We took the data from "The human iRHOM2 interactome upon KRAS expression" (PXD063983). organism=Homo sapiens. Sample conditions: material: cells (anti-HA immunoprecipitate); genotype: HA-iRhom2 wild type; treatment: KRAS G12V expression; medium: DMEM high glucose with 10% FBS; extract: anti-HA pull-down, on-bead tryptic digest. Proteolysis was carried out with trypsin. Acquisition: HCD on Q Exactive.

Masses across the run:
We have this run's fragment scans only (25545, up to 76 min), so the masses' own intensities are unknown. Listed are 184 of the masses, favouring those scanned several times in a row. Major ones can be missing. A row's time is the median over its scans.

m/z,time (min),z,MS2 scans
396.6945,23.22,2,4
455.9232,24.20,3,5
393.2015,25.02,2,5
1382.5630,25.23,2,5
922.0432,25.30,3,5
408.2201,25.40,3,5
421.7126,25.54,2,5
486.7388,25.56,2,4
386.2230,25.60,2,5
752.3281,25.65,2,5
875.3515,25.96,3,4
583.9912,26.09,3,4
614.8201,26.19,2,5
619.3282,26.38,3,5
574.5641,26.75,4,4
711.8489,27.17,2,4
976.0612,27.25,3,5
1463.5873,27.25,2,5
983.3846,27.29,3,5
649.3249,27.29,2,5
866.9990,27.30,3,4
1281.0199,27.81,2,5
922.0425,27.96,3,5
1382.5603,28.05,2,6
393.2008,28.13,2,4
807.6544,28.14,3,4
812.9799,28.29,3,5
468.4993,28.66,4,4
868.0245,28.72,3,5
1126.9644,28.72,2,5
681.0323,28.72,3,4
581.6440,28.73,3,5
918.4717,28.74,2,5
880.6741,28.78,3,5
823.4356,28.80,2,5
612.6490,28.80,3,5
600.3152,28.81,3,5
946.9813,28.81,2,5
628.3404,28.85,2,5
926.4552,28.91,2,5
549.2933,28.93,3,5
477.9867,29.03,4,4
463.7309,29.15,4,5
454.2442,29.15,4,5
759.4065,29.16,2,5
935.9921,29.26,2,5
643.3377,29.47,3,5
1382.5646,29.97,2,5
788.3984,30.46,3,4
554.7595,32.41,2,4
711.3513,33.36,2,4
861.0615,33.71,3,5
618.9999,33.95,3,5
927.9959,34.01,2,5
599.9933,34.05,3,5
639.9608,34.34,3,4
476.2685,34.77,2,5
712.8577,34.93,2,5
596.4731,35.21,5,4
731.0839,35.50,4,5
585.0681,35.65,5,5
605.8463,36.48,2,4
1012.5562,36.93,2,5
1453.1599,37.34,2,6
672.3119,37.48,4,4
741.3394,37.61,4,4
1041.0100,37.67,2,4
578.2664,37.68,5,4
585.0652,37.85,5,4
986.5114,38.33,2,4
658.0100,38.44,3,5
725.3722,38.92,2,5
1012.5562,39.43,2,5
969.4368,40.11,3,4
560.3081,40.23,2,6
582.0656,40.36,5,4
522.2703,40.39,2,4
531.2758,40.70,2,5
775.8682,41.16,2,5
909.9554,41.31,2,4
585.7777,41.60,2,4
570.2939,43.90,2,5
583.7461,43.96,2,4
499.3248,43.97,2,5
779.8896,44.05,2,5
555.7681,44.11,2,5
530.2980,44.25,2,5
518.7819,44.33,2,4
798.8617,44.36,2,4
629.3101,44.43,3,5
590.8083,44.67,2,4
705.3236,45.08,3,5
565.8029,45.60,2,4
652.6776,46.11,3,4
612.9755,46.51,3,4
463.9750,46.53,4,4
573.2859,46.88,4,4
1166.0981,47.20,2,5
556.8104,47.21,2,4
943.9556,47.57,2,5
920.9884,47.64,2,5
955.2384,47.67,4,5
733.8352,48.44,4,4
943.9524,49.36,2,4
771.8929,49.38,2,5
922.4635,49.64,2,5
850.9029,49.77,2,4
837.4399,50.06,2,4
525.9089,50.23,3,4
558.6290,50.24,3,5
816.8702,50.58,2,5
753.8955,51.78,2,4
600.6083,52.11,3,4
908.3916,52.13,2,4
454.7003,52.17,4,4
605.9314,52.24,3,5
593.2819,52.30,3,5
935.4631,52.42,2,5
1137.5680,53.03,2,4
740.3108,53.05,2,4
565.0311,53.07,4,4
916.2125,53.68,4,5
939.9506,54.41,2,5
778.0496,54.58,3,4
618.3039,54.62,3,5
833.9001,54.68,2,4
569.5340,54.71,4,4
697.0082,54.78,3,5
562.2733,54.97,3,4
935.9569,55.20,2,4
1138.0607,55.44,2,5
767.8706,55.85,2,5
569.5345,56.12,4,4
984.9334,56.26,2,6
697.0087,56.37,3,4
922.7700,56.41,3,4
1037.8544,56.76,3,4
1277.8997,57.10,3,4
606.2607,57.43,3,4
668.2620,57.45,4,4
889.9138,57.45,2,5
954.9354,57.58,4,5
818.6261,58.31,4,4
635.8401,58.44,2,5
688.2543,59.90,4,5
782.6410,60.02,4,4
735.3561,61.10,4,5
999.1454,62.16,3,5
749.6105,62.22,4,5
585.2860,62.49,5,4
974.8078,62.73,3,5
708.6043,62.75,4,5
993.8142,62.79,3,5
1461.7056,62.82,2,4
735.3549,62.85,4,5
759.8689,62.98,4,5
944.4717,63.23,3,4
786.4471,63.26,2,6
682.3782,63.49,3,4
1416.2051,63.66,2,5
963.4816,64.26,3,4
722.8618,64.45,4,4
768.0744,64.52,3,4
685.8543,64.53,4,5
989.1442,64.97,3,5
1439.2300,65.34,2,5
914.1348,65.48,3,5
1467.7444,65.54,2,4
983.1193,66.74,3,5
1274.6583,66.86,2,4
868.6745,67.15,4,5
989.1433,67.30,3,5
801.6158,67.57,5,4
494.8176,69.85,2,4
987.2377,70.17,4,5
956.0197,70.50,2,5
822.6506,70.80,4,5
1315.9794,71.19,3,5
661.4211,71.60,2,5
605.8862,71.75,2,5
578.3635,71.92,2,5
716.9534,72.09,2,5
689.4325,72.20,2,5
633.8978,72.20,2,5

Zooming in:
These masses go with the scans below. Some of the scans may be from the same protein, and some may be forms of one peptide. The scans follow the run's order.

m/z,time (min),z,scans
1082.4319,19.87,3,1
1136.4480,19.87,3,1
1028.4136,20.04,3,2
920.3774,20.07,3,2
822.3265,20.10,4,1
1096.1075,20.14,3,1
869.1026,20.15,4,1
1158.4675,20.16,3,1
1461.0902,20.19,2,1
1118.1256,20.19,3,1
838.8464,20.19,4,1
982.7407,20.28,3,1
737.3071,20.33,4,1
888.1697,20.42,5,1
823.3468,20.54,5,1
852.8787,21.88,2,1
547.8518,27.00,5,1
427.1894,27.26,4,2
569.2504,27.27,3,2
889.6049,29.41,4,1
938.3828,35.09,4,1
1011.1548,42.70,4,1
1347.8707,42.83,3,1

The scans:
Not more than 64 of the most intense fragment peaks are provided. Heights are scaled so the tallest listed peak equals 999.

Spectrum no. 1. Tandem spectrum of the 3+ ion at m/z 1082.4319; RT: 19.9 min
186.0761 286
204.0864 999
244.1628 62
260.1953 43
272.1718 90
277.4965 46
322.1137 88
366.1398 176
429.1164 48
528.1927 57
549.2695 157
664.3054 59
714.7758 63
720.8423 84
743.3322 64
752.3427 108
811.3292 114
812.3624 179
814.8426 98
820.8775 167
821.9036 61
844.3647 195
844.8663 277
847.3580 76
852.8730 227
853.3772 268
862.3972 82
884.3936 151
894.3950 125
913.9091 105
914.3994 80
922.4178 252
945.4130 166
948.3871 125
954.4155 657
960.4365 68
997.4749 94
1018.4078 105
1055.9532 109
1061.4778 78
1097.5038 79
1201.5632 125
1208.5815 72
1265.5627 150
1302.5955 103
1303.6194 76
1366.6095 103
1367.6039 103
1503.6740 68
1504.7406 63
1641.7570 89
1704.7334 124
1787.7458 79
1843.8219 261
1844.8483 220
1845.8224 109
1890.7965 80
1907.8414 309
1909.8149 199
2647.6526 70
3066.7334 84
Assignment: SN(HexNAc2Hex7)HTGFLHM(ox)DC(cam)EIK
Confidence in the match: 90%
Peak assignments:
204.0864,HexNAc
954.4155,Y1++
1907.8414,Y1+
186.0761,HexNAc-H2O
853.3772,Y0++ isotope
852.8730,Y0++
366.1398,HexHexNAc
549.2695,y4+
884.3936,y7-CH4SO+
1265.5627,y10+
948.3871,y7+
1201.5632,y10-CH4SO+
1704.7334,Y0+
811.3292,y6+
1055.9532,Y2++
752.3427,y12++
1367.6039,y11+ isotope
1366.6095,y11+
997.4749,y8-CH4SO+
322.1137,b3-NH3+
1061.4778,y8+
1503.6740,y12+
743.3322,y12-H2O++
714.7758,b12-NH3++
664.3054,y5+
528.1927,Hex2HexNAc
260.1953,y2+

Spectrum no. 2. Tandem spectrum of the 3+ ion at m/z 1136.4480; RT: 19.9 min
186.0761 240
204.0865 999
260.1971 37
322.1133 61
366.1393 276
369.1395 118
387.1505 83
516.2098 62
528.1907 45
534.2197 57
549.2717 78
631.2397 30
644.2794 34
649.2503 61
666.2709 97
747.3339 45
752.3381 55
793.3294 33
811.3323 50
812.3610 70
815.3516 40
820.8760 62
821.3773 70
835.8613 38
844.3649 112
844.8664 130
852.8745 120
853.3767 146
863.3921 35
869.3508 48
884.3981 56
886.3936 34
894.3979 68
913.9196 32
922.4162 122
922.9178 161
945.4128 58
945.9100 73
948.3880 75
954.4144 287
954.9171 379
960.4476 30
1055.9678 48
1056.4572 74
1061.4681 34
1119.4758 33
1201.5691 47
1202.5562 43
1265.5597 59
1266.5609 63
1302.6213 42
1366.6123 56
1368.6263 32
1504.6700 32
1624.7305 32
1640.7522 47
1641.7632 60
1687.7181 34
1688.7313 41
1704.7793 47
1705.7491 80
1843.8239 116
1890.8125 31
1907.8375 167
Assignment: SN(HexNAc2Hex8)HTGFLHM(ox)DC(cam)EIK
Confidence in the match: 90%
Peak assignments:
204.0865,HexNAc
954.9171,Y1++ isotope
954.4144,Y1++
366.1393,HexHexNAc
186.0761,HexNAc-H2O
1907.8375,Y1+
853.3767,Y0++ isotope
852.8745,Y0++
549.2717,y4+
948.3880,y7+
1266.5609,y10+ isotope
322.1133,b3-NH3+
1265.5597,y10+
884.3981,y7-CH4SO+
1366.6123,y11+
752.3381,y12++
811.3323,y6+
1201.5691,y10-CH4SO+
528.1907,Hex2HexNAc
747.3339,y6-CH4SO+
1302.6213,y11-CH4SO+
260.1971,y2+
644.2794,b6+
1061.4681,y8+
793.3294,y6-H2O+

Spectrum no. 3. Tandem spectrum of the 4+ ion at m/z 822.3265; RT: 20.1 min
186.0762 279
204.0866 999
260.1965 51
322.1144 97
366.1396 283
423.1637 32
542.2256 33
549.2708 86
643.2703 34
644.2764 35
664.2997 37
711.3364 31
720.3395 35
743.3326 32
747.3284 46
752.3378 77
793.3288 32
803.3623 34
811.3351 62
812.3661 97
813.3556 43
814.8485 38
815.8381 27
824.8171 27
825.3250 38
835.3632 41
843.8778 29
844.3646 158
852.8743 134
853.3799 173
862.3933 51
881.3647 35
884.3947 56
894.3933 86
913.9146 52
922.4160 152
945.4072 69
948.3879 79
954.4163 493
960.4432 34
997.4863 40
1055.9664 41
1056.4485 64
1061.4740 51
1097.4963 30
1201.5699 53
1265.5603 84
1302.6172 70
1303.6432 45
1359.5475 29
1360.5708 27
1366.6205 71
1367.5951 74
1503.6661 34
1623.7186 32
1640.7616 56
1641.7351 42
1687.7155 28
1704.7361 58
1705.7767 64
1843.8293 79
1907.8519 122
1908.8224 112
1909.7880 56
Assignment: SN(HexNAc3Hex6)HTGFLHM(ox)DC(cam)EIK
Confidence in the match: 90%
Peak assignments:
204.0866,HexNAc
954.4163,Y1++
366.1396,HexHexNAc
186.0762,HexNAc-H2O
853.3799,Y0++ isotope
852.8743,Y0++
1907.8519,Y1+
322.1144,b3-NH3+
549.2708,y4+
1265.5603,y10+
948.3879,y7+
752.3378,y12++
1366.6205,y11+
1302.6172,y11-CH4SO+
811.3351,y6+
1704.7361,Y0+
884.3947,y7-CH4SO+
1201.5699,y10-CH4SO+
260.1965,y2+
1061.4740,y8+
747.3284,y6-CH4SO+
1055.9664,Y2++
664.2997,y5+
644.2764,b6+
720.3395,y12-CH4SO++
1503.6661,y12+
423.1637,b4-NH3+
743.3326,y12-H2O++
793.3288,y6-H2O+

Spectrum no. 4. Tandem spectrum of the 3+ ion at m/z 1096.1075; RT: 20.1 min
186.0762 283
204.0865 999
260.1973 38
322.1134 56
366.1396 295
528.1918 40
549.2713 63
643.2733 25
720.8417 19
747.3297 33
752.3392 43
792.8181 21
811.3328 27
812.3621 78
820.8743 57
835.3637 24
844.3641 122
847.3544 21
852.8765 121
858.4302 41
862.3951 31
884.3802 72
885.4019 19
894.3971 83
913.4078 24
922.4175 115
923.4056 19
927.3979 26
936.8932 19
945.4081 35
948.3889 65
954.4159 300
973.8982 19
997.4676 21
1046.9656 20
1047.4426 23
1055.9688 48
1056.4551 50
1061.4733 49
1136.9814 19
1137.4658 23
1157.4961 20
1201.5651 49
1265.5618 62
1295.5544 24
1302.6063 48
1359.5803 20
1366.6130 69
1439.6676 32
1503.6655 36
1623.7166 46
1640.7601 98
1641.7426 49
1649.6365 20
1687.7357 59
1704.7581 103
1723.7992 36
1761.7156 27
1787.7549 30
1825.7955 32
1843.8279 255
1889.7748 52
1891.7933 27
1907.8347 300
Assignment: SN(HexNAc3Hex6)HTGFLHM(ox)DC(cam)EIK
Confidence in the match: 90%
Peak assignments:
204.0865,HexNAc
954.4159,Y1++
1907.8347,Y1+
366.1396,HexHexNAc
186.0762,HexNAc-H2O
852.8765,Y0++
1704.7581,Y0+
1366.6130,y11+
948.3889,y7+
549.2713,y4+
1265.5618,y10+
322.1134,b3-NH3+
1201.5651,y10-CH4SO+
1061.4733,y8+
1302.6063,y11-CH4SO+
1055.9688,Y2++
752.3392,y12++
528.1918,Hex2HexNAc
260.1973,y2+
1503.6655,y12+
747.3297,y6-CH4SO+
1439.6676,y12-CH4SO+
811.3328,y6+
1136.9814,Y3++

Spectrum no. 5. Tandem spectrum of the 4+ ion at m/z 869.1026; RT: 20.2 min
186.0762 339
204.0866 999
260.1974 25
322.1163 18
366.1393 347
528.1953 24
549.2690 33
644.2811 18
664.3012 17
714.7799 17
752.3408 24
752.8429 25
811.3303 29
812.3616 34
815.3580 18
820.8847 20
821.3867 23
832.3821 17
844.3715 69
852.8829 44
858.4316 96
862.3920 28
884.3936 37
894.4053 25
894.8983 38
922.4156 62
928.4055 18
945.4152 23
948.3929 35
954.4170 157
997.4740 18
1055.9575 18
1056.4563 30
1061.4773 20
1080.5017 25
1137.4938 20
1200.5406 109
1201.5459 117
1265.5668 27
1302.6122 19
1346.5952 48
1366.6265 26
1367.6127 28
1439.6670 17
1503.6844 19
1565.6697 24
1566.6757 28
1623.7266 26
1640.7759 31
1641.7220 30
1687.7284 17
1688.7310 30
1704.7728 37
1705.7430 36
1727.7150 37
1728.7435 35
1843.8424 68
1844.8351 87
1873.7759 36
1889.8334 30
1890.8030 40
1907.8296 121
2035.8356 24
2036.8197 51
Assignment: SNHTGFLHM(ox)DC(cam)EIK with an N-glycan of about 1769 Da, composition not settled
Confidence in the match: 90%
Peak assignments:
204.0866,HexNAc
366.1393,HexHexNAc
186.0762,HexNAc-H2O
954.4170,Y1++
1907.8296,Y1+
852.8829,Y0++
884.3936,y7-CH4SO+
1704.7728,Y0+
948.3929,y7+
549.2690,y4+
1056.4563,Y2++ isotope
811.3303,y6+
1265.5668,y10+
1366.6265,y11+
752.8429,y12++ isotope
260.1974,y2+
752.3408,y12++
528.1953,Hex2HexNAc
1061.4773,y8+
1503.6844,y12+
1302.6122,y11-CH4SO+
322.1163,b3-NH3+
644.2811,b6+
997.4740,y8-CH4SO+
1055.9575,Y2++
1439.6670,y12-CH4SO+
714.7799,b12-NH3++
664.3012,y5+

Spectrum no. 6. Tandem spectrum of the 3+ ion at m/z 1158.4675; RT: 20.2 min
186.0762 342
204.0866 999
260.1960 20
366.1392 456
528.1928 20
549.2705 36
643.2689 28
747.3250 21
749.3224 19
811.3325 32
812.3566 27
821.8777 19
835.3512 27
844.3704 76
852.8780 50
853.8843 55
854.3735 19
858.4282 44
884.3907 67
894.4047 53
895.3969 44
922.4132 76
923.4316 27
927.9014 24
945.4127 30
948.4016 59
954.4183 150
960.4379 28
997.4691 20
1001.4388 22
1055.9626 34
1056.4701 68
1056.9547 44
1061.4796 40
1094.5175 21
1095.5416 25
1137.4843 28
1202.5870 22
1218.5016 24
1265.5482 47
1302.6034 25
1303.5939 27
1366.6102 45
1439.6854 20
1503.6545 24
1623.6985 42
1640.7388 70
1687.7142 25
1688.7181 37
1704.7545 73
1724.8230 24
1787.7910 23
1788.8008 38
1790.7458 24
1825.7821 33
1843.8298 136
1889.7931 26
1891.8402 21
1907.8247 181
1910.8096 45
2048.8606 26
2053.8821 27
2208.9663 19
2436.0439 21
Assignment: SN(HexNAc4Hex5Fuc1)HTGFLHM(ox)DC(cam)EIK
Confidence in the match: 90%
Peak assignments:
204.0866,HexNAc
366.1392,HexHexNAc
186.0762,HexNAc-H2O
1907.8247,Y1+
954.4183,Y1++
1704.7545,Y0+
1056.4701,Y2++ isotope
884.3907,y7-CH4SO+
948.4016,y7+
894.4047,b8+
852.8780,Y0++
1265.5482,y10+
1366.6102,y11+
1061.4796,y8+
549.2705,y4+
1055.9626,Y2++
811.3325,y6+
2053.8821,Y1+Fuc+
812.3566,Y4+++
1302.6034,y11-CH4SO+
1503.6545,y12+
997.4691,y8-CH4SO+
260.1960,y2+
528.1928,Hex2HexNAc

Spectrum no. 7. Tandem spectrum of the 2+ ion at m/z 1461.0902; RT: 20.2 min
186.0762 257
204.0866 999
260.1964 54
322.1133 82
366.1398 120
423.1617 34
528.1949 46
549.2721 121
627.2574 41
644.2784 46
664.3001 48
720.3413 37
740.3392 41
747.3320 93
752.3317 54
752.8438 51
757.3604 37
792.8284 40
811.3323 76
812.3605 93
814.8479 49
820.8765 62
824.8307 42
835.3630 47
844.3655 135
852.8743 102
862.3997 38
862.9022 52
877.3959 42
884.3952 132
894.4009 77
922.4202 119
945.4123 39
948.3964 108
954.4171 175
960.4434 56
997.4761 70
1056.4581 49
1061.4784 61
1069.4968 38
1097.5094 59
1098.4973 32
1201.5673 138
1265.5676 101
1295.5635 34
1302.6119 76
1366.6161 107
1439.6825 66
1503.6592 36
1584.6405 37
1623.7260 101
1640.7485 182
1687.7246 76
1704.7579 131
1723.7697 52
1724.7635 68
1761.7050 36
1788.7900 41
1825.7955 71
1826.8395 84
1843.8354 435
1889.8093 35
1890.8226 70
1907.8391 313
Assignment: SN(HexNAc2Hex5)HTGFLHM(ox)DC(cam)EIK
Confidence in the match: 90%
Peak assignments:
204.0866,HexNAc
1907.8391,Y1+
186.0762,HexNAc-H2O
954.4171,Y1++
1201.5673,y10-CH4SO+
884.3952,y7-CH4SO+
1704.7579,Y0+
549.2721,y4+
366.1398,HexHexNAc
948.3964,y7+
1366.6161,y11+
852.8743,Y0++
1265.5676,y10+
747.3320,y6-CH4SO+
322.1133,b3-NH3+
811.3323,y6+
1302.6119,y11-CH4SO+
997.4761,y8-CH4SO+
1439.6825,y12-CH4SO+
1061.4784,y8+
752.3317,y12++
260.1964,y2+
664.3001,y5+
644.2784,b6+
528.1949,Hex2HexNAc
877.3959,b8-NH3+
627.2574,b6-NH3+
740.3392,b7-NH3+
720.3413,y12-CH4SO++
757.3604,b7+
1503.6592,y12+
423.1617,b4-NH3+

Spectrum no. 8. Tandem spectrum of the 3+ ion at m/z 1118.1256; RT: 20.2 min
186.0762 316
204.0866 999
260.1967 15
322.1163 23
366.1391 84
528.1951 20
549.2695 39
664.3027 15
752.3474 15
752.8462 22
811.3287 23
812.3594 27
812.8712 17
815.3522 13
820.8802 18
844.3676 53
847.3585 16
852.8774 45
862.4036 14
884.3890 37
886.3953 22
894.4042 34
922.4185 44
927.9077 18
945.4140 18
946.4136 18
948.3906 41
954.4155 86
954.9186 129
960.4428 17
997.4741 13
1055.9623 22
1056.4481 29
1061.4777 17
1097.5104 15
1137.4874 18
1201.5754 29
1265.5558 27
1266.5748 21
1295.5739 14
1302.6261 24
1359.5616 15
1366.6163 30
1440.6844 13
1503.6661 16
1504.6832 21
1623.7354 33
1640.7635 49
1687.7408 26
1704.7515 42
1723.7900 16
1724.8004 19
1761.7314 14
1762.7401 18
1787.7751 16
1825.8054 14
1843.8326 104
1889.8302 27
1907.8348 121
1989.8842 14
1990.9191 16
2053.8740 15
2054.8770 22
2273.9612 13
Assignment: SN(HexNAc5Hex3Fuc1)HTGFLHM(ox)DC(cam)EIK
Confidence in the match: 90%
Peak assignments:
204.0866,HexNAc
186.0762,HexNAc-H2O
954.9186,Y1++ isotope
1907.8348,Y1+
954.4155,Y1++
366.1391,HexHexNAc
852.8774,Y0++
1704.7515,Y0+
948.3906,y7+
549.2695,y4+
884.3890,y7-CH4SO+
894.4042,b8+
1366.6163,y11+
1265.5558,y10+
811.3287,y6+
322.1163,b3-NH3+
1055.9623,Y2++
2054.8770,Y1+Fuc+ isotope
752.8462,y12++ isotope
528.1951,Hex2HexNAc
1061.4777,y8+
1503.6661,y12+
752.3474,y12++
260.1967,y2+
664.3027,y5+
2053.8740,Y1+Fuc+
997.4741,y8-CH4SO+

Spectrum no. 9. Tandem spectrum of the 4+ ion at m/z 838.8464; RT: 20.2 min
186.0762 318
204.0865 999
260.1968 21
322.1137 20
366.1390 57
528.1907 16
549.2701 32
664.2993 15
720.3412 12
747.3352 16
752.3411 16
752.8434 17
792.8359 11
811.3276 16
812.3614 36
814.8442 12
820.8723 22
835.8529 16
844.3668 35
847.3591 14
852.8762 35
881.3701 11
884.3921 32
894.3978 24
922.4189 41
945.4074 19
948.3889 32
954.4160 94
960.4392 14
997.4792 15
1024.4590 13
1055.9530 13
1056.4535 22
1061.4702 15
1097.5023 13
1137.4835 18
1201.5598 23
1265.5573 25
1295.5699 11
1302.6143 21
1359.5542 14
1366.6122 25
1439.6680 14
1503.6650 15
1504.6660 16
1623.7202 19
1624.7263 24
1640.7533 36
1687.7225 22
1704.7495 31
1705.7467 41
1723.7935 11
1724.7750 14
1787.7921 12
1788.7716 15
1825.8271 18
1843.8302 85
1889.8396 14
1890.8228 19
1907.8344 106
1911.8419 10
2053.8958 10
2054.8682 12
Assignment: SN(HexNAc5Hex3Fuc1)HTGFLHM(ox)DC(cam)EIK
Confidence in the match: 90%
Peak assignments:
204.0865,HexNAc
186.0762,HexNAc-H2O
1907.8344,Y1+
954.4160,Y1++
366.1390,HexHexNAc
1705.7467,Y0+ isotope
852.8762,Y0++
549.2701,y4+
948.3889,y7+
884.3921,y7-CH4SO+
1704.7495,Y0+
1366.6122,y11+
1265.5573,y10+
1201.5598,y10-CH4SO+
1056.4535,Y2++ isotope
260.1968,y2+
1302.6143,y11-CH4SO+
322.1137,b3-NH3+
752.8434,y12++ isotope
752.3411,y12++
528.1907,Hex2HexNAc
811.3276,y6+
1504.6660,y12+ isotope
747.3352,y6-CH4SO+
1503.6650,y12+
1061.4702,y8+
664.2993,y5+
997.4792,y8-CH4SO+
1439.6680,y12-CH4SO+
1055.9530,Y2++
720.3412,y12-CH4SO++
2053.8958,Y1+Fuc+

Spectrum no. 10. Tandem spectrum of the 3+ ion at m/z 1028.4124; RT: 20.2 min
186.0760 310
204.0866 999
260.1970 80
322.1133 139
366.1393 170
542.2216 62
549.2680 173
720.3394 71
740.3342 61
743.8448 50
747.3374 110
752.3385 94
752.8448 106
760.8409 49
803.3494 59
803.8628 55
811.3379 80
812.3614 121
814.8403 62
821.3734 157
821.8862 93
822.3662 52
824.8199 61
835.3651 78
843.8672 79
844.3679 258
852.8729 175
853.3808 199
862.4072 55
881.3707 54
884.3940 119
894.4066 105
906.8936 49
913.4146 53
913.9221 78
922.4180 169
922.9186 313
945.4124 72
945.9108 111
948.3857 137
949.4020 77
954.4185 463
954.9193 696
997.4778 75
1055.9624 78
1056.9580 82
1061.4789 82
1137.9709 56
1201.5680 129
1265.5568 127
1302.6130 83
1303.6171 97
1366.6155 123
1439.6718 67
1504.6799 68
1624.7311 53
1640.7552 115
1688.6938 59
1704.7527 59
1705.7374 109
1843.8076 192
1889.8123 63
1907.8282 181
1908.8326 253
Assignment: SN(HexNAc2Hex6)HTGFLHM(ox)DC(cam)EIK
Confidence in the match: 90%
Peak assignments:
204.0866,HexNAc
954.9193,Y1++ isotope
954.4185,Y1++
186.0760,HexNAc-H2O
1908.8326,Y1+ isotope
853.3808,Y0++ isotope
1907.8282,Y1+
852.8729,Y0++
549.2680,y4+
366.1393,HexHexNAc
322.1133,b3-NH3+
948.3857,y7+
1201.5680,y10-CH4SO+
1265.5568,y10+
1366.6155,y11+
884.3940,y7-CH4SO+
747.3374,y6-CH4SO+
752.8448,y12++ isotope
894.4066,b8+
1303.6171,y11-CH4SO+ isotope
752.3385,y12++
1302.6130,y11-CH4SO+
1061.4789,y8+
811.3379,y6+
260.1970,y2+
1055.9624,Y2++
997.4778,y8-CH4SO+
720.3394,y12-CH4SO++
1439.6718,y12-CH4SO+
740.3342,b7-NH3+
1704.7527,Y0+

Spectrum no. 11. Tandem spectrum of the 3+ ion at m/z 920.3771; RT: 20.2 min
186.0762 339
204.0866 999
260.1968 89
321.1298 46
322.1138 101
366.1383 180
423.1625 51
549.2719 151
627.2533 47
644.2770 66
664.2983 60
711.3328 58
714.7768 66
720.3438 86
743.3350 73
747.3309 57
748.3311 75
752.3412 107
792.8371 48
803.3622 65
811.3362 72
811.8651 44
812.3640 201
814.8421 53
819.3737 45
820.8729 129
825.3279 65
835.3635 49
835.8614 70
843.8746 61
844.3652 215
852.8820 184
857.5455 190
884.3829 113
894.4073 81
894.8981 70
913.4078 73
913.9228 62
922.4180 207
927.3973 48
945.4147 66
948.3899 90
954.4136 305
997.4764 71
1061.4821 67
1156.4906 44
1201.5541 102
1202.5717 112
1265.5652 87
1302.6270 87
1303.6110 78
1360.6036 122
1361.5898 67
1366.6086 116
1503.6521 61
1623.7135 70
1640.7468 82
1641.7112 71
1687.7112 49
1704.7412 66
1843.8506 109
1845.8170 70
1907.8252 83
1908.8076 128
Assignment: SN(HexNAc2Hex4)HTGFLHM(ox)DC(cam)EIK
Confidence in the match: 90%
Peak assignments:
204.0866,HexNAc
186.0762,HexNAc-H2O
954.4136,Y1++
852.8820,Y0++
366.1383,HexHexNAc
549.2719,y4+
1366.6086,y11+
752.3412,y12++
322.1138,b3-NH3+
948.3899,y7+
260.1968,y2+
1265.5652,y10+
720.3438,y12-CH4SO++
1907.8252,Y1+
894.4073,b8+
743.3350,y12-H2O++
811.3362,y6+
997.4764,y8-CH4SO+
1061.4821,y8+
644.2770,b6+
1704.7412,Y0+
714.7768,b12-NH3++
1503.6521,y12+
664.2983,y5+
747.3309,y6-CH4SO+
423.1625,b4-NH3+
627.2533,b6-NH3+
321.1298,b3-H2O+
1156.4906,b10+

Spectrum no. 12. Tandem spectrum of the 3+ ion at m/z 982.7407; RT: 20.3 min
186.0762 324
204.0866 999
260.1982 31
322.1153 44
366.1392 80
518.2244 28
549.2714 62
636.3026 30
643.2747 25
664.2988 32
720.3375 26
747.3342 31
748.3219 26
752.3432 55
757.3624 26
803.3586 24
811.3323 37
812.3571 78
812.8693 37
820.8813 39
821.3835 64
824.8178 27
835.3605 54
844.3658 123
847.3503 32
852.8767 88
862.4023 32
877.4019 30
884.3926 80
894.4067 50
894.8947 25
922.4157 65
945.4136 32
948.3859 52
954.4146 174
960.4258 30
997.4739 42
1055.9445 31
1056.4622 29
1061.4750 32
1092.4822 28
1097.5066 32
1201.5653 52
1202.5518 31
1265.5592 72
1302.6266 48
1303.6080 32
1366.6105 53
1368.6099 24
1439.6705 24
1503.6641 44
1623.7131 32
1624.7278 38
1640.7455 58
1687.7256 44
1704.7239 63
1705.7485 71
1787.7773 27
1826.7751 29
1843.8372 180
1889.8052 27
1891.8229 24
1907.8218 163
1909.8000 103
Assignment: SNHTGFLHM(ox)DC(cam)EIK with an N-glycan of about 1241 Da, composition not settled
Confidence in the match: 90%
Peak assignments:
204.0866,HexNAc
186.0762,HexNAc-H2O
954.4146,Y1++
1907.8218,Y1+
852.8767,Y0++
884.3926,y7-CH4SO+
366.1392,HexHexNAc
812.3571,Y4+++
1265.5592,y10+
1704.7239,Y0+
549.2714,y4+
752.3432,y12++
1366.6105,y11+
1201.5653,y10-CH4SO+
948.3859,y7+
894.4067,b8+
322.1153,b3-NH3+
1503.6641,y12+
997.4739,y8-CH4SO+
811.3323,y6+
664.2988,y5+
1061.4750,y8+
1055.9445,Y2++
747.3342,y6-CH4SO+
260.1982,y2+
877.4019,b8-NH3+
1092.4822,b10-CH4SO+
720.3375,y12-CH4SO++
757.3624,b7+
1439.6705,y12-CH4SO+

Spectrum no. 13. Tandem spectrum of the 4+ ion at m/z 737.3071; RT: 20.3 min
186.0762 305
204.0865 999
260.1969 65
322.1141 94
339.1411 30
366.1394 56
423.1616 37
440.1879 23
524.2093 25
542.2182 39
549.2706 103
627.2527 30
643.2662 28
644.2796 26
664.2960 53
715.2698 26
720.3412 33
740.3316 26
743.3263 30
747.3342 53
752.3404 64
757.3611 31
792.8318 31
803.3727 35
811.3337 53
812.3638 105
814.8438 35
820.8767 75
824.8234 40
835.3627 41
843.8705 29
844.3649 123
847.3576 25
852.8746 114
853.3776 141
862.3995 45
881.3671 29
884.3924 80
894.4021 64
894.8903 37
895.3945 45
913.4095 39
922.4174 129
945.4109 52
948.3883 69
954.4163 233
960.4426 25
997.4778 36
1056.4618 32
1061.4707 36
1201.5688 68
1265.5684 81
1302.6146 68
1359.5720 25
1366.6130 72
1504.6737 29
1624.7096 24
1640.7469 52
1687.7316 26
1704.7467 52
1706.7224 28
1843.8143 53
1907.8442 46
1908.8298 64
Assignment: SNHTGFLHM(ox)DC(cam)EIK, glycosylated (about 1241 Da of glycan, composition uncertain)
Confidence in the match: 90%
Peak assignments:
204.0865,HexNAc
186.0762,HexNAc-H2O
954.4163,Y1++
853.3776,Y0++ isotope
852.8746,Y0++
549.2706,y4+
322.1141,b3-NH3+
1265.5684,y10+
884.3924,y7-CH4SO+
1366.6130,y11+
948.3883,y7+
1302.6146,y11-CH4SO+
1201.5688,y10-CH4SO+
260.1969,y2+
752.3404,y12++
366.1394,HexHexNAc
811.3337,y6+
664.2960,y5+
747.3342,y6-CH4SO+
1704.7467,Y0+
1907.8442,Y1+
423.1616,b4-NH3+
997.4778,y8-CH4SO+
1061.4707,y8+
720.3412,y12-CH4SO++
757.3611,b7+
339.1411,b3+
627.2527,b6-NH3+
743.3263,y12-H2O++
644.2796,b6+
740.3316,b7-NH3+
440.1879,b4+

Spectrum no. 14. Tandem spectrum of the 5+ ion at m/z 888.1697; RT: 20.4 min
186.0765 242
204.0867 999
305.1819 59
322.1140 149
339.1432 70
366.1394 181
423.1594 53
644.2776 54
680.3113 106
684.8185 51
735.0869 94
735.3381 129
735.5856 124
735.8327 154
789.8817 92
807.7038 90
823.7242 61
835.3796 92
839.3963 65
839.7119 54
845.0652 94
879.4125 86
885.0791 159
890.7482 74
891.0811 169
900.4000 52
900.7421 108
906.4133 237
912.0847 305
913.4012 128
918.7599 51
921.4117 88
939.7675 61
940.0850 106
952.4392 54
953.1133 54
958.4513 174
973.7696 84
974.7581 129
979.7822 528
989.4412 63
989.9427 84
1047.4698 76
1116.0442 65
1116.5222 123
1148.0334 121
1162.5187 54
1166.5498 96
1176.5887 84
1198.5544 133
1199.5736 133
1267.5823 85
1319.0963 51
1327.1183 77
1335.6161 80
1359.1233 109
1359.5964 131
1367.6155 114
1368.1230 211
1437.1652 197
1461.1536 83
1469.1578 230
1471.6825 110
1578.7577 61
Assignment: SN(HexNAc2Hex8)HTGFLHM(ox)DC(cam)EIKGRPC(cam)C(cam)IGTK
Confidence in the match: 90%
Peak assignments:
204.0867,HexNAc
979.7822,Y1+++
912.0847,Y0+++
186.0765,HexNAc-H2O
1469.1578,Y1++
1368.1230,Y0++ isotope
366.1394,HexHexNAc
735.8327,Y1++++ 3rd isotope
322.1140,b3-NH3+
1198.5544,y20++
735.3381,Y1++++ isotope
735.5856,Y1++++ 2nd isotope
1148.0334,y19++
1367.6155,Y0++
1166.5498,y20-CH4SO++
735.0869,Y1++++
845.0652,y21+++
835.3796,y7+
789.8817,y13++
989.9427,y16++ isotope
1176.5887,y10+
1047.4698,Y2+++
339.1432,b3+
989.4412,y16++
1578.7577,y13+
305.1819,y3+
644.2776,b6+
423.1594,b4-NH3+

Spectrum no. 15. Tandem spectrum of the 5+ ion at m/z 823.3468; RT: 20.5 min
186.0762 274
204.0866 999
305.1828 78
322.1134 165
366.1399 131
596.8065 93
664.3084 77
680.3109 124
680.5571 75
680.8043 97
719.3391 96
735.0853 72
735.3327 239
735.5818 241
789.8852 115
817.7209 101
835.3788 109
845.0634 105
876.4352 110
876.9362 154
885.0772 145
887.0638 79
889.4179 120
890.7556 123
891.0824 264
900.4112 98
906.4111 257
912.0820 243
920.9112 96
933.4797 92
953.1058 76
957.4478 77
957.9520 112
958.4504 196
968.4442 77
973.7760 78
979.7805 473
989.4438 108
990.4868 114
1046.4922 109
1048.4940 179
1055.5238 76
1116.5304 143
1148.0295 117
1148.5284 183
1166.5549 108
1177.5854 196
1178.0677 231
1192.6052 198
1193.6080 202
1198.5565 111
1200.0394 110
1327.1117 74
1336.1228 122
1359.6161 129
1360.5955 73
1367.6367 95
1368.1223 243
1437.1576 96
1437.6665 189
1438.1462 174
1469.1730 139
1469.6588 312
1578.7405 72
Assignment: SN(HexNAc2Hex6)HTGFLHM(ox)DC(cam)EIKGRPC(cam)C(cam)IGTK
Confidence in the match: 90%
Peak assignments:
204.0866,HexNAc
979.7805,Y1+++
186.0762,HexNAc-H2O
912.0820,Y0+++
735.5818,Y1++++ 2nd isotope
735.3327,Y1++++ isotope
958.4504,y16-CH4SO++ 2nd isotope
1148.5284,y19++ isotope
1048.4940,y9+
322.1134,b3-NH3+
1469.1730,Y1++
366.1399,HexHexNAc
1148.0295,y19++
789.8852,y13++
957.9520,y16-CH4SO++ isotope
1198.5565,y20++
835.3788,y7+
989.4438,y16++
1166.5549,y20-CH4SO++
845.0634,y21+++
920.9112,y15++
1367.6367,Y0++
305.1828,y3+
957.4478,y16-CH4SO++
1578.7405,y13+
735.0853,Y1++++

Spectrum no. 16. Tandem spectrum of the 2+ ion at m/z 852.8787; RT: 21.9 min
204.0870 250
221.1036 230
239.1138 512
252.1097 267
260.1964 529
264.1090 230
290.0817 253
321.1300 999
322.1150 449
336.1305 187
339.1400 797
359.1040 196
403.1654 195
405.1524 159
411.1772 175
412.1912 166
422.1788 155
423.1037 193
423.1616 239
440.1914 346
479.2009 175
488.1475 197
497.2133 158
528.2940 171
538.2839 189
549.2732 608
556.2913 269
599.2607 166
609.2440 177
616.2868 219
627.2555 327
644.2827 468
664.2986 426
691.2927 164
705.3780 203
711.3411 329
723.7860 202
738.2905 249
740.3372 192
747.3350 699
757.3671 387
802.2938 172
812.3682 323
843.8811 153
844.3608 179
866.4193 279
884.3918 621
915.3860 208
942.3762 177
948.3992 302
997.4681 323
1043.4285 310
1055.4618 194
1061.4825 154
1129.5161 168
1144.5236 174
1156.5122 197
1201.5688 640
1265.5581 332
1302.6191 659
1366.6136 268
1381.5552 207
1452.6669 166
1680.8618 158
Assignment: SNHTGFLHM(ox)DC(cam)EIK
Confidence in the match: 99%
Peak assignments:
321.1300,b3-H2O+
339.1400,b3+
747.3350,y6-CH4SO+
1302.6191,y11-CH4SO+
1201.5688,y10-CH4SO+
884.3918,y7-CH4SO+
549.2732,y4+
260.1964,y2+
239.1138,internal HT
644.2827,b6+
322.1150,b3-NH3+
664.2986,y5+
757.3671,b7+
440.1914,b4+
1265.5581,y10+
627.2555,b6-NH3+
948.3992,y7+
1366.6136,y11+
252.1097,internal NH
290.0817,internal C(cam)E
423.1616,b4-NH3+
221.1036,internal HT-H2O
616.2868,a6+
403.1654,internal C(cam)EI
423.1037,internal M(ox)DC(cam)
740.3372,b7-NH3+
844.3608,p-NH3++
479.2009,b5-H2O+
497.2133,b5+
422.1788,b4-H2O+
1061.4825,y8+
843.8811,p-H2O++

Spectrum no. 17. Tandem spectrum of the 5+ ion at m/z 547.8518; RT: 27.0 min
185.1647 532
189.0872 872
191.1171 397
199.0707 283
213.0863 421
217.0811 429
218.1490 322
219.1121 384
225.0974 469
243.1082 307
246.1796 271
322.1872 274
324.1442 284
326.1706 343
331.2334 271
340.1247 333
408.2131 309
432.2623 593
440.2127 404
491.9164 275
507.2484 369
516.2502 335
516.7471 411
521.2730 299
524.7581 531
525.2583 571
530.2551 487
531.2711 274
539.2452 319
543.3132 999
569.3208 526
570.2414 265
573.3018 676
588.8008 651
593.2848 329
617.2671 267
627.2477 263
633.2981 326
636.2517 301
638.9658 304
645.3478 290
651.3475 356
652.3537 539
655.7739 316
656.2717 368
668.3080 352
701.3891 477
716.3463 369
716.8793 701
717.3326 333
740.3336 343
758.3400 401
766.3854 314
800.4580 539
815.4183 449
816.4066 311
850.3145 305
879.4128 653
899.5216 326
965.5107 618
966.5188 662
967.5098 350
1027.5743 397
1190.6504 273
Assignment: SN(deam)HTGFLHM(ox)DC(cam)EIKGRPC(cam)C(cam)IGTK
Confidence in the match: 55%
Other candidates: none of these (45%)
Peak assignments:
588.8008,y10++
525.2583,y9++ isotope
524.7581,y9++
516.7471,y9-NH3++ isotope
758.3400,b7+
740.3336,b7-H2O+
516.2502,y9-NH3++
340.1247,b3+
645.3478,y11++
570.2414,b10-H2O++
627.2477,b6-H2O+

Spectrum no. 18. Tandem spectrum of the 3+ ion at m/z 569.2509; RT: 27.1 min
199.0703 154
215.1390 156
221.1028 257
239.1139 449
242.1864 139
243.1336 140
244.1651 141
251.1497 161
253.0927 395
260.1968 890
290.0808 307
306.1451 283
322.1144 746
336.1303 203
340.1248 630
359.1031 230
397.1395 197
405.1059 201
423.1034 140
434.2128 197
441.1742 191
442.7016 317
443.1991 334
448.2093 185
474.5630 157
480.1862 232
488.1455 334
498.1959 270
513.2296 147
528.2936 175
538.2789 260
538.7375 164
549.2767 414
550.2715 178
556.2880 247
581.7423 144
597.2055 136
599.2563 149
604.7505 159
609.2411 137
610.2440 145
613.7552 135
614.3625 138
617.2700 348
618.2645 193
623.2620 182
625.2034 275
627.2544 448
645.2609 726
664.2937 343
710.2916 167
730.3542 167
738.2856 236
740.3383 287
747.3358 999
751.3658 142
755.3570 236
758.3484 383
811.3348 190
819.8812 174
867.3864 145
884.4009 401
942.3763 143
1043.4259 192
Against scan 16, the neutral mass is about 0.99 Da heavier. Shared peaks include scan 16's y2+, y4+ and y5+. Shifted by that mass: scan 16's b3+ to 340.1248, b4+ to 441.1742, b5+ to 498.1959, b6+ to 645.2609, b7+ to 758.3484.
Assignment: SN(deam)HTGFLHM(ox)DC(cam)EIK
Confidence in the match: 95%
Peak assignments:
747.3358,y6-CH4SO+
260.1968,y2+
322.1144,b3-H2O+
645.2609,b6+
340.1248,b3+
627.2544,b6-H2O+
549.2767,y4+
884.4009,y7-CH4SO+
758.3484,b7+
617.2700,a6+
664.2937,y5+
740.3383,b7-H2O+
306.1451,internal TGF
498.1959,b5+
480.1862,b5-H2O+
405.1059,internal DC(cam)E
441.1742,b4+
811.3348,y6+
448.2093,b8++
730.3542,a7+
423.1034,internal M(ox)DC(cam)
242.1864,y2-H2O+

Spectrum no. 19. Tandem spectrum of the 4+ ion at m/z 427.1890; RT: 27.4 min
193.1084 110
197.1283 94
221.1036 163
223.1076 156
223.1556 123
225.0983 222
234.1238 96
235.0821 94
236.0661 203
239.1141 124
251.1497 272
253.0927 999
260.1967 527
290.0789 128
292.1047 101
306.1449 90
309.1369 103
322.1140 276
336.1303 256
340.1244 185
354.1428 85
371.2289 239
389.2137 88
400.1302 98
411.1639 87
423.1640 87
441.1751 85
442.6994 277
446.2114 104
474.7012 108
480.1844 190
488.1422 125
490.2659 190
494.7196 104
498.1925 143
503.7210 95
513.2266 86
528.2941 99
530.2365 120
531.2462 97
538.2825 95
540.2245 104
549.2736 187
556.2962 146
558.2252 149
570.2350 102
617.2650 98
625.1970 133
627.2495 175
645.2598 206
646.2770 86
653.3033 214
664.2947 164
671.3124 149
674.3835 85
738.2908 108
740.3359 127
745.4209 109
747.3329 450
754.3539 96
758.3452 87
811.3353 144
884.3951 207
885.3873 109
The same neutral mass as scan 18, in a different charge state and at about the same time. Shared peaks include that scan's b4+, b5+, b6+, b7+, y2+, y4+, y5+ and y6+.
Assignment: SN(deam)HTGFLHM(ox)DC(cam)EIK
Confidence in the match: 95%
Peak assignments:
260.1967,y2+
747.3329,y6-CH4SO+
442.6994,y7-CH4SO++
322.1140,b3-H2O+
336.1303,internal N(deam)HT-H2O
371.2289,y3-H2O+
884.3951,y7-CH4SO+
645.2598,b6+
480.1844,b5-H2O+
549.2736,y4+
340.1244,b3+
627.2495,b6-H2O+
664.2947,y5+
811.3353,y6+
498.1925,b5+
740.3359,b7-H2O+
474.7012,y7++
570.2350,b10-H2O++
400.1302,internal HM(ox)D
617.2650,a6+
531.2462,y8++
306.1449,internal TGF
758.3452,b7+
423.1640,b4-H2O+
411.1639,internal N(deam)HTG
646.2770,y5-H2O+
354.1428,internal N(deam)HT
441.1751,b4+

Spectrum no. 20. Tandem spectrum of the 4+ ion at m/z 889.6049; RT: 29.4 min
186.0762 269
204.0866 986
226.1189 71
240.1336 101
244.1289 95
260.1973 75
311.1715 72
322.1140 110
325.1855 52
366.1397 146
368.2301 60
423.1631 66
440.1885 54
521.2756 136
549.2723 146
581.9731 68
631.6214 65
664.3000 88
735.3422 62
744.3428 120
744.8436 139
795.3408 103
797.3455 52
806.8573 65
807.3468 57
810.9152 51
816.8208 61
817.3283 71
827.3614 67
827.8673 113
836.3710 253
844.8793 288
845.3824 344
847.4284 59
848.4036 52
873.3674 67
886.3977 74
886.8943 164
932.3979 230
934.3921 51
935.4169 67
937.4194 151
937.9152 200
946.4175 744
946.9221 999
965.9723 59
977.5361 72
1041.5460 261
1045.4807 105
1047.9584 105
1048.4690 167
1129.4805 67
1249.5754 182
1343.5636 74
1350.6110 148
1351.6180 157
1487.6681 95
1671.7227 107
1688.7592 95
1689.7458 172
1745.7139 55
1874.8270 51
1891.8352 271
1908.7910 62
Assignment: SN(HexNAc2Hex9)HTGFLHMDC(cam)EIK via the M+2 peak
Confidence in the match: 90%
Peak assignments:
946.9221,Y1++ isotope
204.0866,HexNAc
946.4175,Y1++
845.3824,Y0++ isotope
844.8793,Y0++
1891.8352,Y1+
186.0762,HexNAc-H2O
932.3979,y7+
1249.5754,y10+
1048.4690,Y2++ isotope
1351.6180,y11+ isotope
1350.6110,y11+
366.1397,HexHexNAc
549.2723,y4+
744.8436,y12++ isotope
744.3428,y12++
322.1140,b3-NH3+
1045.4807,y8+
1047.9584,Y2++
795.3408,y6+
1688.7592,Y0+
1487.6681,y12+
664.3000,y5+
260.1973,y2+
423.1631,b4-NH3+
735.3422,y12-H2O++
440.1885,b4+

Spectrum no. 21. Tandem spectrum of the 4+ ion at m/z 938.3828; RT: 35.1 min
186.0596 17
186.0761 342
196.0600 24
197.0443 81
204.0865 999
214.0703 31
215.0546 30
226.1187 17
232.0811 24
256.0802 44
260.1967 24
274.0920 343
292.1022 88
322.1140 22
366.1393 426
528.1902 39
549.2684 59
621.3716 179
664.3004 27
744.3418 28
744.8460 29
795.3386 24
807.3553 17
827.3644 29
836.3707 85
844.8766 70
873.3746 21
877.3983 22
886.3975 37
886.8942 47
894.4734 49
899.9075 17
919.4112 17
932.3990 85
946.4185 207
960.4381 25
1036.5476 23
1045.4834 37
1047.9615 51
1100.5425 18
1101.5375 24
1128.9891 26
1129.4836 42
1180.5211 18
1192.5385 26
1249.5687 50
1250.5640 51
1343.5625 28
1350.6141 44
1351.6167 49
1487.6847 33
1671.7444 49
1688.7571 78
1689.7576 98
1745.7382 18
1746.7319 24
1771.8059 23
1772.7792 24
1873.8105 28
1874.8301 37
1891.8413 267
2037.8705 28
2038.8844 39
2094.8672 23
Assignment: SN(HexNAc4Hex5Fuc1NeuAc1)HTGFLHMDC(cam)EIK via the M+2 peak
Confidence in the match: 90%
Peak assignments:
204.0865,HexNAc
366.1393,HexHexNAc
274.0920,NeuAc-H2O
186.0761,HexNAc-H2O
1891.8413,Y1+
946.4185,Y1++
1689.7576,Y0+ isotope
292.1022,NeuAc
932.3990,y7+
1688.7571,Y0+
844.8766,Y0++
549.2684,y4+
1047.9615,Y2++
1250.5640,y10+ isotope
1249.5687,y10+
1351.6167,y11+ isotope
1350.6141,y11+
1129.4836,Y3++ isotope
2038.8844,Y1+Fuc+ isotope
528.1902,Hex2HexNAc
1045.4834,y8+
1487.6847,y12+
744.8460,y12++ isotope
2037.8705,Y1+Fuc+
744.3418,y12++
664.3004,y5+
1128.9891,Y3++
1192.5385,y9+
260.1967,y2+
795.3386,y6+
877.3983,b8-NH3+
322.1140,b3-NH3+

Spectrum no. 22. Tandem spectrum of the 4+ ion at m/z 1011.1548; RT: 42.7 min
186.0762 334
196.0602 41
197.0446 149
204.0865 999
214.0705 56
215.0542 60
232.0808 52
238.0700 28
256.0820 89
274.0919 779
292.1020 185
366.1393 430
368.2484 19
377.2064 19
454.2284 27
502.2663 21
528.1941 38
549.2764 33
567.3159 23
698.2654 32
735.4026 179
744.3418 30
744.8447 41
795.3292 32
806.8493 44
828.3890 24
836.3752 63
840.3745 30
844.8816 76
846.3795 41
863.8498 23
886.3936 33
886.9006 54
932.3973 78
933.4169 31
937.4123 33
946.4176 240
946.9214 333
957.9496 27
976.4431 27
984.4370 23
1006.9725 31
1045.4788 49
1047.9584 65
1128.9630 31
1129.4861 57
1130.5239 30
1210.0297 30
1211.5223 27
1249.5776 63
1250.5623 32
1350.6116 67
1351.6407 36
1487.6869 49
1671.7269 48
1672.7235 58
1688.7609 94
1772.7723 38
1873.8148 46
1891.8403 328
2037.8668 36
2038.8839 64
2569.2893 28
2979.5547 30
Assignment: SN(HexNAc4Hex5Fuc1NeuAc2)HTGFLHMDC(cam)EIK via the M+2 peak
Confidence in the match: 90%
Peak assignments:
204.0865,HexNAc
274.0919,NeuAc-H2O
366.1393,HexHexNAc
186.0762,HexNAc-H2O
946.9214,Y1++ isotope
1891.8403,Y1+
946.4176,Y1++
292.1020,NeuAc
1688.7609,Y0+
932.3973,y7+
844.8816,Y0++
1350.6116,y11+
1047.9584,Y2++
2038.8839,Y1+Fuc+ isotope
1249.5776,y10+
1487.6869,y12+
1045.4788,y8+
744.8447,y12++ isotope
528.1941,Hex2HexNAc
2037.8668,Y1+Fuc+
549.2764,y4+
795.3292,y6+
1128.9630,Y3++
744.3418,y12++
1210.0297,Y4++

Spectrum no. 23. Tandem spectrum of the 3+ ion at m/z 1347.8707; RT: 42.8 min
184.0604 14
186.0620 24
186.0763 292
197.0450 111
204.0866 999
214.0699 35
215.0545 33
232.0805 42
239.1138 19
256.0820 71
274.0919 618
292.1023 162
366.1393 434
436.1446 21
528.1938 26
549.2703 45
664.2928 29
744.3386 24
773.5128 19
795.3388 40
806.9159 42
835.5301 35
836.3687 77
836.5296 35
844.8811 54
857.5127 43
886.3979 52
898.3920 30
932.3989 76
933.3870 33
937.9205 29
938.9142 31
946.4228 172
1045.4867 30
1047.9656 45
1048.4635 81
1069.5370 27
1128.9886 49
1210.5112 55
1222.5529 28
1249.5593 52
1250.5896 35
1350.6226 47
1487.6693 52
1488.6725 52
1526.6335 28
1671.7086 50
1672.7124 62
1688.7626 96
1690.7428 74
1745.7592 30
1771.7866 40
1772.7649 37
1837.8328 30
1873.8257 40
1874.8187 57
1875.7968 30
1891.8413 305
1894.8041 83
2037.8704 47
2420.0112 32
Assignment: SN(HexNAc4Hex5Fuc1NeuAc2)HTGFLHMDC(cam)EIK via the M+2 peak
Confidence in the match: 90%
Peak assignments:
204.0866,HexNAc
274.0919,NeuAc-H2O
366.1393,HexHexNAc
1891.8413,Y1+
186.0763,HexNAc-H2O
946.4228,Y1++
292.1023,NeuAc
1688.7626,Y0+
1048.4635,Y2++ isotope
932.3989,y7+
844.8811,Y0++
1488.6725,y12+ isotope
1487.6693,y12+
1249.5593,y10+
1128.9886,Y3++
2037.8704,Y1+Fuc+
1350.6226,y11+
1047.9656,Y2++
549.2703,y4+
795.3388,y6+
1045.4867,y8+
664.2928,y5+
528.1938,Hex2HexNAc
744.3386,y12++
239.1138,internal HT

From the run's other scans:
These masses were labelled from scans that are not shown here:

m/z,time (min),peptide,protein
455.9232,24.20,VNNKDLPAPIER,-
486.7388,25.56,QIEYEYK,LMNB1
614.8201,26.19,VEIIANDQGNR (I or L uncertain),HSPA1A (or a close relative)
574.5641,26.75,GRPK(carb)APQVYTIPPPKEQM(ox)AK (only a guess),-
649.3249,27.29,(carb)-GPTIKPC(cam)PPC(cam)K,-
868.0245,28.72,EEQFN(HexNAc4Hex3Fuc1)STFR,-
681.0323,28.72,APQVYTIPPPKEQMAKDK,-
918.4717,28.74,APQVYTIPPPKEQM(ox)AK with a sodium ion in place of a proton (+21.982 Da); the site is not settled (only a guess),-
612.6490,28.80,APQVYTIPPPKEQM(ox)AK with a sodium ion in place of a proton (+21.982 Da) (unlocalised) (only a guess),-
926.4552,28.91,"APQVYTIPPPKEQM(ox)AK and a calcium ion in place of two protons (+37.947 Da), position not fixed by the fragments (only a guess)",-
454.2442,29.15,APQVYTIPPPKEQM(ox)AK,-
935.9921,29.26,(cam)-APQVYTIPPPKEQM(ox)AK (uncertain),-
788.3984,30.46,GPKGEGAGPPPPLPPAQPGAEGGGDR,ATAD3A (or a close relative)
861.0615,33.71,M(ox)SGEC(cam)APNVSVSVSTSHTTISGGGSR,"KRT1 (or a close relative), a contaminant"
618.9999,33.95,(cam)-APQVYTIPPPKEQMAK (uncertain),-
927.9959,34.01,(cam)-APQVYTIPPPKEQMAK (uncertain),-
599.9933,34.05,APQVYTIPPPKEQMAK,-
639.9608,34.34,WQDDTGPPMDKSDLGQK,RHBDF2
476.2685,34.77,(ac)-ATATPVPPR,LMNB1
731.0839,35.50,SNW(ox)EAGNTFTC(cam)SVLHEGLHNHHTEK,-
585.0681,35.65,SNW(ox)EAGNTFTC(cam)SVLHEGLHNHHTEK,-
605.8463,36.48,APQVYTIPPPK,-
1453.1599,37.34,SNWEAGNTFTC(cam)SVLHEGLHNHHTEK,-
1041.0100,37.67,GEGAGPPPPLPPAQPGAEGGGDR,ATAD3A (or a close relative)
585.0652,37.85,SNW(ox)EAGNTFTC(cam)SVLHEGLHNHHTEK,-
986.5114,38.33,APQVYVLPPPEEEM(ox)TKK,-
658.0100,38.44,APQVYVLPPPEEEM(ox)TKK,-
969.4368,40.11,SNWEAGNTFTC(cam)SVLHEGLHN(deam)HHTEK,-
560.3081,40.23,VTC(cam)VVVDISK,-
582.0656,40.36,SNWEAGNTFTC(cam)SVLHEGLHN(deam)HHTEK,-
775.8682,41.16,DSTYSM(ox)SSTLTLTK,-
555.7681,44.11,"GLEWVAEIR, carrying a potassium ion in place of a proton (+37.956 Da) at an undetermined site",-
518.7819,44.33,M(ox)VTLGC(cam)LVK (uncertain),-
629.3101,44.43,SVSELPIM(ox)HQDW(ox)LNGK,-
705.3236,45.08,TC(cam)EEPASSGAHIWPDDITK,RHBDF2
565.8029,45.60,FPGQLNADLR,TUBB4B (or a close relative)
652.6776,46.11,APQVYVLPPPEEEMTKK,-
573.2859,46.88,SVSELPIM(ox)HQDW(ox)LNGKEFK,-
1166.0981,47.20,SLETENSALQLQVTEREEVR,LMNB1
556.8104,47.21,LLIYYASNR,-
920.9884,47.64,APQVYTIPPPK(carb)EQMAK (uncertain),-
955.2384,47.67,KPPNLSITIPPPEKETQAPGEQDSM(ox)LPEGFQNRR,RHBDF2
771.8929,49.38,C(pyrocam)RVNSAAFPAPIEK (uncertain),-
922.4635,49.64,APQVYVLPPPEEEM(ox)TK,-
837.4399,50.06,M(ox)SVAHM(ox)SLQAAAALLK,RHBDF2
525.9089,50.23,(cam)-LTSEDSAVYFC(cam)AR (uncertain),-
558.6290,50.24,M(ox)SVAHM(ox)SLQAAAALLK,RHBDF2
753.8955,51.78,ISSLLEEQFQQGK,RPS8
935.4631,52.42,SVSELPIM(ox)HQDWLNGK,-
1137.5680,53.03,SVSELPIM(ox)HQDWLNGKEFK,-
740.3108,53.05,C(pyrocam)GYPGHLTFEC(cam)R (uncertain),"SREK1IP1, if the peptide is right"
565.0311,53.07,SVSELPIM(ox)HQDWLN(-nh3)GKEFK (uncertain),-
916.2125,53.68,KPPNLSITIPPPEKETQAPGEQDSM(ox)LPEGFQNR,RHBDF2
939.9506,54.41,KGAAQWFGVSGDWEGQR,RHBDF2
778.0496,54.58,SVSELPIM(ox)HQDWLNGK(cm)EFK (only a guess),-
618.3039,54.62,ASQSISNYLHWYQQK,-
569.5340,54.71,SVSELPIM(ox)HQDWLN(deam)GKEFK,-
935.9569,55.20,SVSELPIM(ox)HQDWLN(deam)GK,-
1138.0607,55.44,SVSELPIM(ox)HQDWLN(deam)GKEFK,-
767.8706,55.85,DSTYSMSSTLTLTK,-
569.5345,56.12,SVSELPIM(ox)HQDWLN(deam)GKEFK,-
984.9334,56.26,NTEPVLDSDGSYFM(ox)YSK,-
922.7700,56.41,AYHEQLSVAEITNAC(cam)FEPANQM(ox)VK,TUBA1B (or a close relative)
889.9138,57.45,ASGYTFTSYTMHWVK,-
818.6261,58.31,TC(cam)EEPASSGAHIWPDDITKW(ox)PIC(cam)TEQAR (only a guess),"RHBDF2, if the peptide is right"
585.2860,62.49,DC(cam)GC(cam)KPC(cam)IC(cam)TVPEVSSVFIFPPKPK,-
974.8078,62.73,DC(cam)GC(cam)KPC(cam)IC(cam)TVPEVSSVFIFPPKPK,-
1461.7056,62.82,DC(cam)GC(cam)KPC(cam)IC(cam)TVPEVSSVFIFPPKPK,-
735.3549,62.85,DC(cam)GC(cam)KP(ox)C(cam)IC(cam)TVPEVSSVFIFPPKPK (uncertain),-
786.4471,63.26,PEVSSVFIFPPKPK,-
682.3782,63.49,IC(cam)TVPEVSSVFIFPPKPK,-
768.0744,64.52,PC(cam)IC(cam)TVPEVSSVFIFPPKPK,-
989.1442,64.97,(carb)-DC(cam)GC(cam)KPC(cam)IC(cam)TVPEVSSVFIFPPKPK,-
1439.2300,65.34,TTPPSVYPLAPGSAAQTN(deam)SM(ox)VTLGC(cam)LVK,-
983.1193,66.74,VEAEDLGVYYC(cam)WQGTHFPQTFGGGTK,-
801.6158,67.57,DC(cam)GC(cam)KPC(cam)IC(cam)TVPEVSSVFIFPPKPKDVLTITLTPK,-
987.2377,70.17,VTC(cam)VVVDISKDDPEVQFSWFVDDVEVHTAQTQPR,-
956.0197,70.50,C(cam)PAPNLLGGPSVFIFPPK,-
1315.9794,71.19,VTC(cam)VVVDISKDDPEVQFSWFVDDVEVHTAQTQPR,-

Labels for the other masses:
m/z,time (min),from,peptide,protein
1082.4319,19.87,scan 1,SN(HexNAc2Hex7)HTGFLHM(ox)DC(cam)EIK,RHBDF2
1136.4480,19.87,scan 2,SN(HexNAc2Hex8)HTGFLHM(ox)DC(cam)EIK,RHBDF2
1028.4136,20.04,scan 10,SN(HexNAc2Hex6)HTGFLHM(ox)DC(cam)EIK,RHBDF2
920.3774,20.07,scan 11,SN(HexNAc2Hex4)HTGFLHM(ox)DC(cam)EIK,RHBDF2
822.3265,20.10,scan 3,SN(HexNAc3Hex6)HTGFLHM(ox)DC(cam)EIK,RHBDF2
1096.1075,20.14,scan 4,SN(HexNAc3Hex6)HTGFLHM(ox)DC(cam)EIK,RHBDF2
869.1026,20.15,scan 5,"SNHTGFLHM(ox)DC(cam)EIK with an N-glycan of about 1769 Da, composition not settled",RHBDF2
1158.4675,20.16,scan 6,SN(HexNAc4Hex5Fuc1)HTGFLHM(ox)DC(cam)EIK,RHBDF2
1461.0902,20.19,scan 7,SN(HexNAc2Hex5)HTGFLHM(ox)DC(cam)EIK,RHBDF2
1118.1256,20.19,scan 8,SN(HexNAc5Hex3Fuc1)HTGFLHM(ox)DC(cam)EIK,RHBDF2
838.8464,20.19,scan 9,SN(HexNAc5Hex3Fuc1)HTGFLHM(ox)DC(cam)EIK,RHBDF2
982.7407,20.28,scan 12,SNHTGFLHM(ox)DC(cam)EIK carrying about 1241 Da of N-glycan of unsettled composition,RHBDF2
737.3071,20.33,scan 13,SNHTGFLHM(ox)DC(cam)EIK plus an N-glycan near 1241 Da; its composition is open,RHBDF2
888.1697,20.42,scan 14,SN(HexNAc2Hex8)HTGFLHM(ox)DC(cam)EIKGRPC(cam)C(cam)IGTK,RHBDF2
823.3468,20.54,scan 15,SN(HexNAc2Hex6)HTGFLHM(ox)DC(cam)EIKGRPC(cam)C(cam)IGTK,RHBDF2
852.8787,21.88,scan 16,SNHTGFLHM(ox)DC(cam)EIK,RHBDF2
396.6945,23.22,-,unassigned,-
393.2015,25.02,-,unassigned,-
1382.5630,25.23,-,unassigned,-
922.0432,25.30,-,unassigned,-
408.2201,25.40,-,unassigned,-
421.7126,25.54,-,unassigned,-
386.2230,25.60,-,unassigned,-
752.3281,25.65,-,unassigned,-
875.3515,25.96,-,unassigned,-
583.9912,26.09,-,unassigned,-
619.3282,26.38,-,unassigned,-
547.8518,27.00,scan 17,SN(deam)HTGFLHM(ox)DC(cam)EIKGRPC(cam)C(cam)IGTK (uncertain),"RHBDF2, if the peptide is right"
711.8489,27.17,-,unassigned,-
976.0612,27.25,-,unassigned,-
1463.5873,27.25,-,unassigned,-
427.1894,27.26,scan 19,SN(deam)HTGFLHM(ox)DC(cam)EIK,RHBDF2
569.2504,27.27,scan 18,SN(deam)HTGFLHM(ox)DC(cam)EIK,RHBDF2
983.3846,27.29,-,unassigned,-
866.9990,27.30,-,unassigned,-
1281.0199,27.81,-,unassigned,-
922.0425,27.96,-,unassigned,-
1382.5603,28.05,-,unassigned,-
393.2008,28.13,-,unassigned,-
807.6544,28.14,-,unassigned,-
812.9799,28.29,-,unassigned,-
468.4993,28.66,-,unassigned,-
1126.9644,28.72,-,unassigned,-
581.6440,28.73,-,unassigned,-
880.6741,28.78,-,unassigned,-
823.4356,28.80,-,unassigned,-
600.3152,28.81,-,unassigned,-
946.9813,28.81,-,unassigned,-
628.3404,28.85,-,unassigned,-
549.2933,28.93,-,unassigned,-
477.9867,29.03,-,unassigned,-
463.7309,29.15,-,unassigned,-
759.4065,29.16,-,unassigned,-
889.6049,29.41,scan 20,SN(HexNAc2Hex9)HTGFLHMDC(cam)EIK via the M+2 peak,RHBDF2
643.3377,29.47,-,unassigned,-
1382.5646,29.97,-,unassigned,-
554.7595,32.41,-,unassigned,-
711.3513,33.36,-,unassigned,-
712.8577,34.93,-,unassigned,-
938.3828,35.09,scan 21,SN(HexNAc4Hex5Fuc1NeuAc1)HTGFLHMDC(cam)EIK via the M+2 peak,RHBDF2
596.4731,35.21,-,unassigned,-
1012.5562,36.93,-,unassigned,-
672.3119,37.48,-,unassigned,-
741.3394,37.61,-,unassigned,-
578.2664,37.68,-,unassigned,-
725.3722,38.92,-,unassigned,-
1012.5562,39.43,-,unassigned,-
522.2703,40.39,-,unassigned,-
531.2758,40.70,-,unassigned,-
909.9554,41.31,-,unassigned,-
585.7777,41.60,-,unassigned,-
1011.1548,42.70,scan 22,SN(HexNAc4Hex5Fuc1NeuAc2)HTGFLHMDC(cam)EIK via the M+2 peak,RHBDF2
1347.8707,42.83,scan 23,SN(HexNAc4Hex5Fuc1NeuAc2)HTGFLHMDC(cam)EIK via the M+2 peak,RHBDF2
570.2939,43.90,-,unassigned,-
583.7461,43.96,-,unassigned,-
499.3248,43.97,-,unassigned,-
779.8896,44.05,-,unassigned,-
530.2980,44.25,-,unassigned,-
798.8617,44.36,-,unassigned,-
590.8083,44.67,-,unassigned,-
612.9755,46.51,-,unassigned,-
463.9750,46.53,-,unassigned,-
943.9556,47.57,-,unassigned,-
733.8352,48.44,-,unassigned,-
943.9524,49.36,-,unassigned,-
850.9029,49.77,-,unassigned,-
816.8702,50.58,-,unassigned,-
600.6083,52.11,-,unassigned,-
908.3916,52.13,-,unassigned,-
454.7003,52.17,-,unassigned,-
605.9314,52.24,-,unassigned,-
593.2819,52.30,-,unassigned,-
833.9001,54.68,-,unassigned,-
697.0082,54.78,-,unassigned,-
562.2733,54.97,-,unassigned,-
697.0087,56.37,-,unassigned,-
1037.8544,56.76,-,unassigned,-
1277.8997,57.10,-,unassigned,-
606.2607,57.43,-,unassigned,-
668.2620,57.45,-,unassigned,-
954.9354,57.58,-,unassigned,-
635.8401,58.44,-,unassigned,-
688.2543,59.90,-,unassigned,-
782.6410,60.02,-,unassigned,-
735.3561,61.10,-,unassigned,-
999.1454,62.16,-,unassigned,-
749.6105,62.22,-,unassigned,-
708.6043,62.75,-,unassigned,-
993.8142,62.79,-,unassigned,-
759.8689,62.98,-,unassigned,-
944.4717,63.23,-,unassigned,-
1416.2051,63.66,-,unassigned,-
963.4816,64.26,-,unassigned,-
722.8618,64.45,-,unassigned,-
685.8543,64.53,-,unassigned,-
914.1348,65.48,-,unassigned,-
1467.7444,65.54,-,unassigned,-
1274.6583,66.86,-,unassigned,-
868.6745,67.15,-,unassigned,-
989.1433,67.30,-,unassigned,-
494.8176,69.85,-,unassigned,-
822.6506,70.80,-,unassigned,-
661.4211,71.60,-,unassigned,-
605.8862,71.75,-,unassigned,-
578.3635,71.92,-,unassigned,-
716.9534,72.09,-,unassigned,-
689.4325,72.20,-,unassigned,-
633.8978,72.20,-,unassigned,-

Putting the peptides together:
- Scans 1, 2, 3, 4, 5, 6, 7, 8, 9, 10, 11, 12, 13, 14, 15, 16, 18, 19, 20, 21, 22 and 23: 2 peptides of Inactive rhomboid protein 2 (RHBDF2, Q6PJF5). These scans cover residues 583-605 of its 856 residues. Scan 17 may belong here too.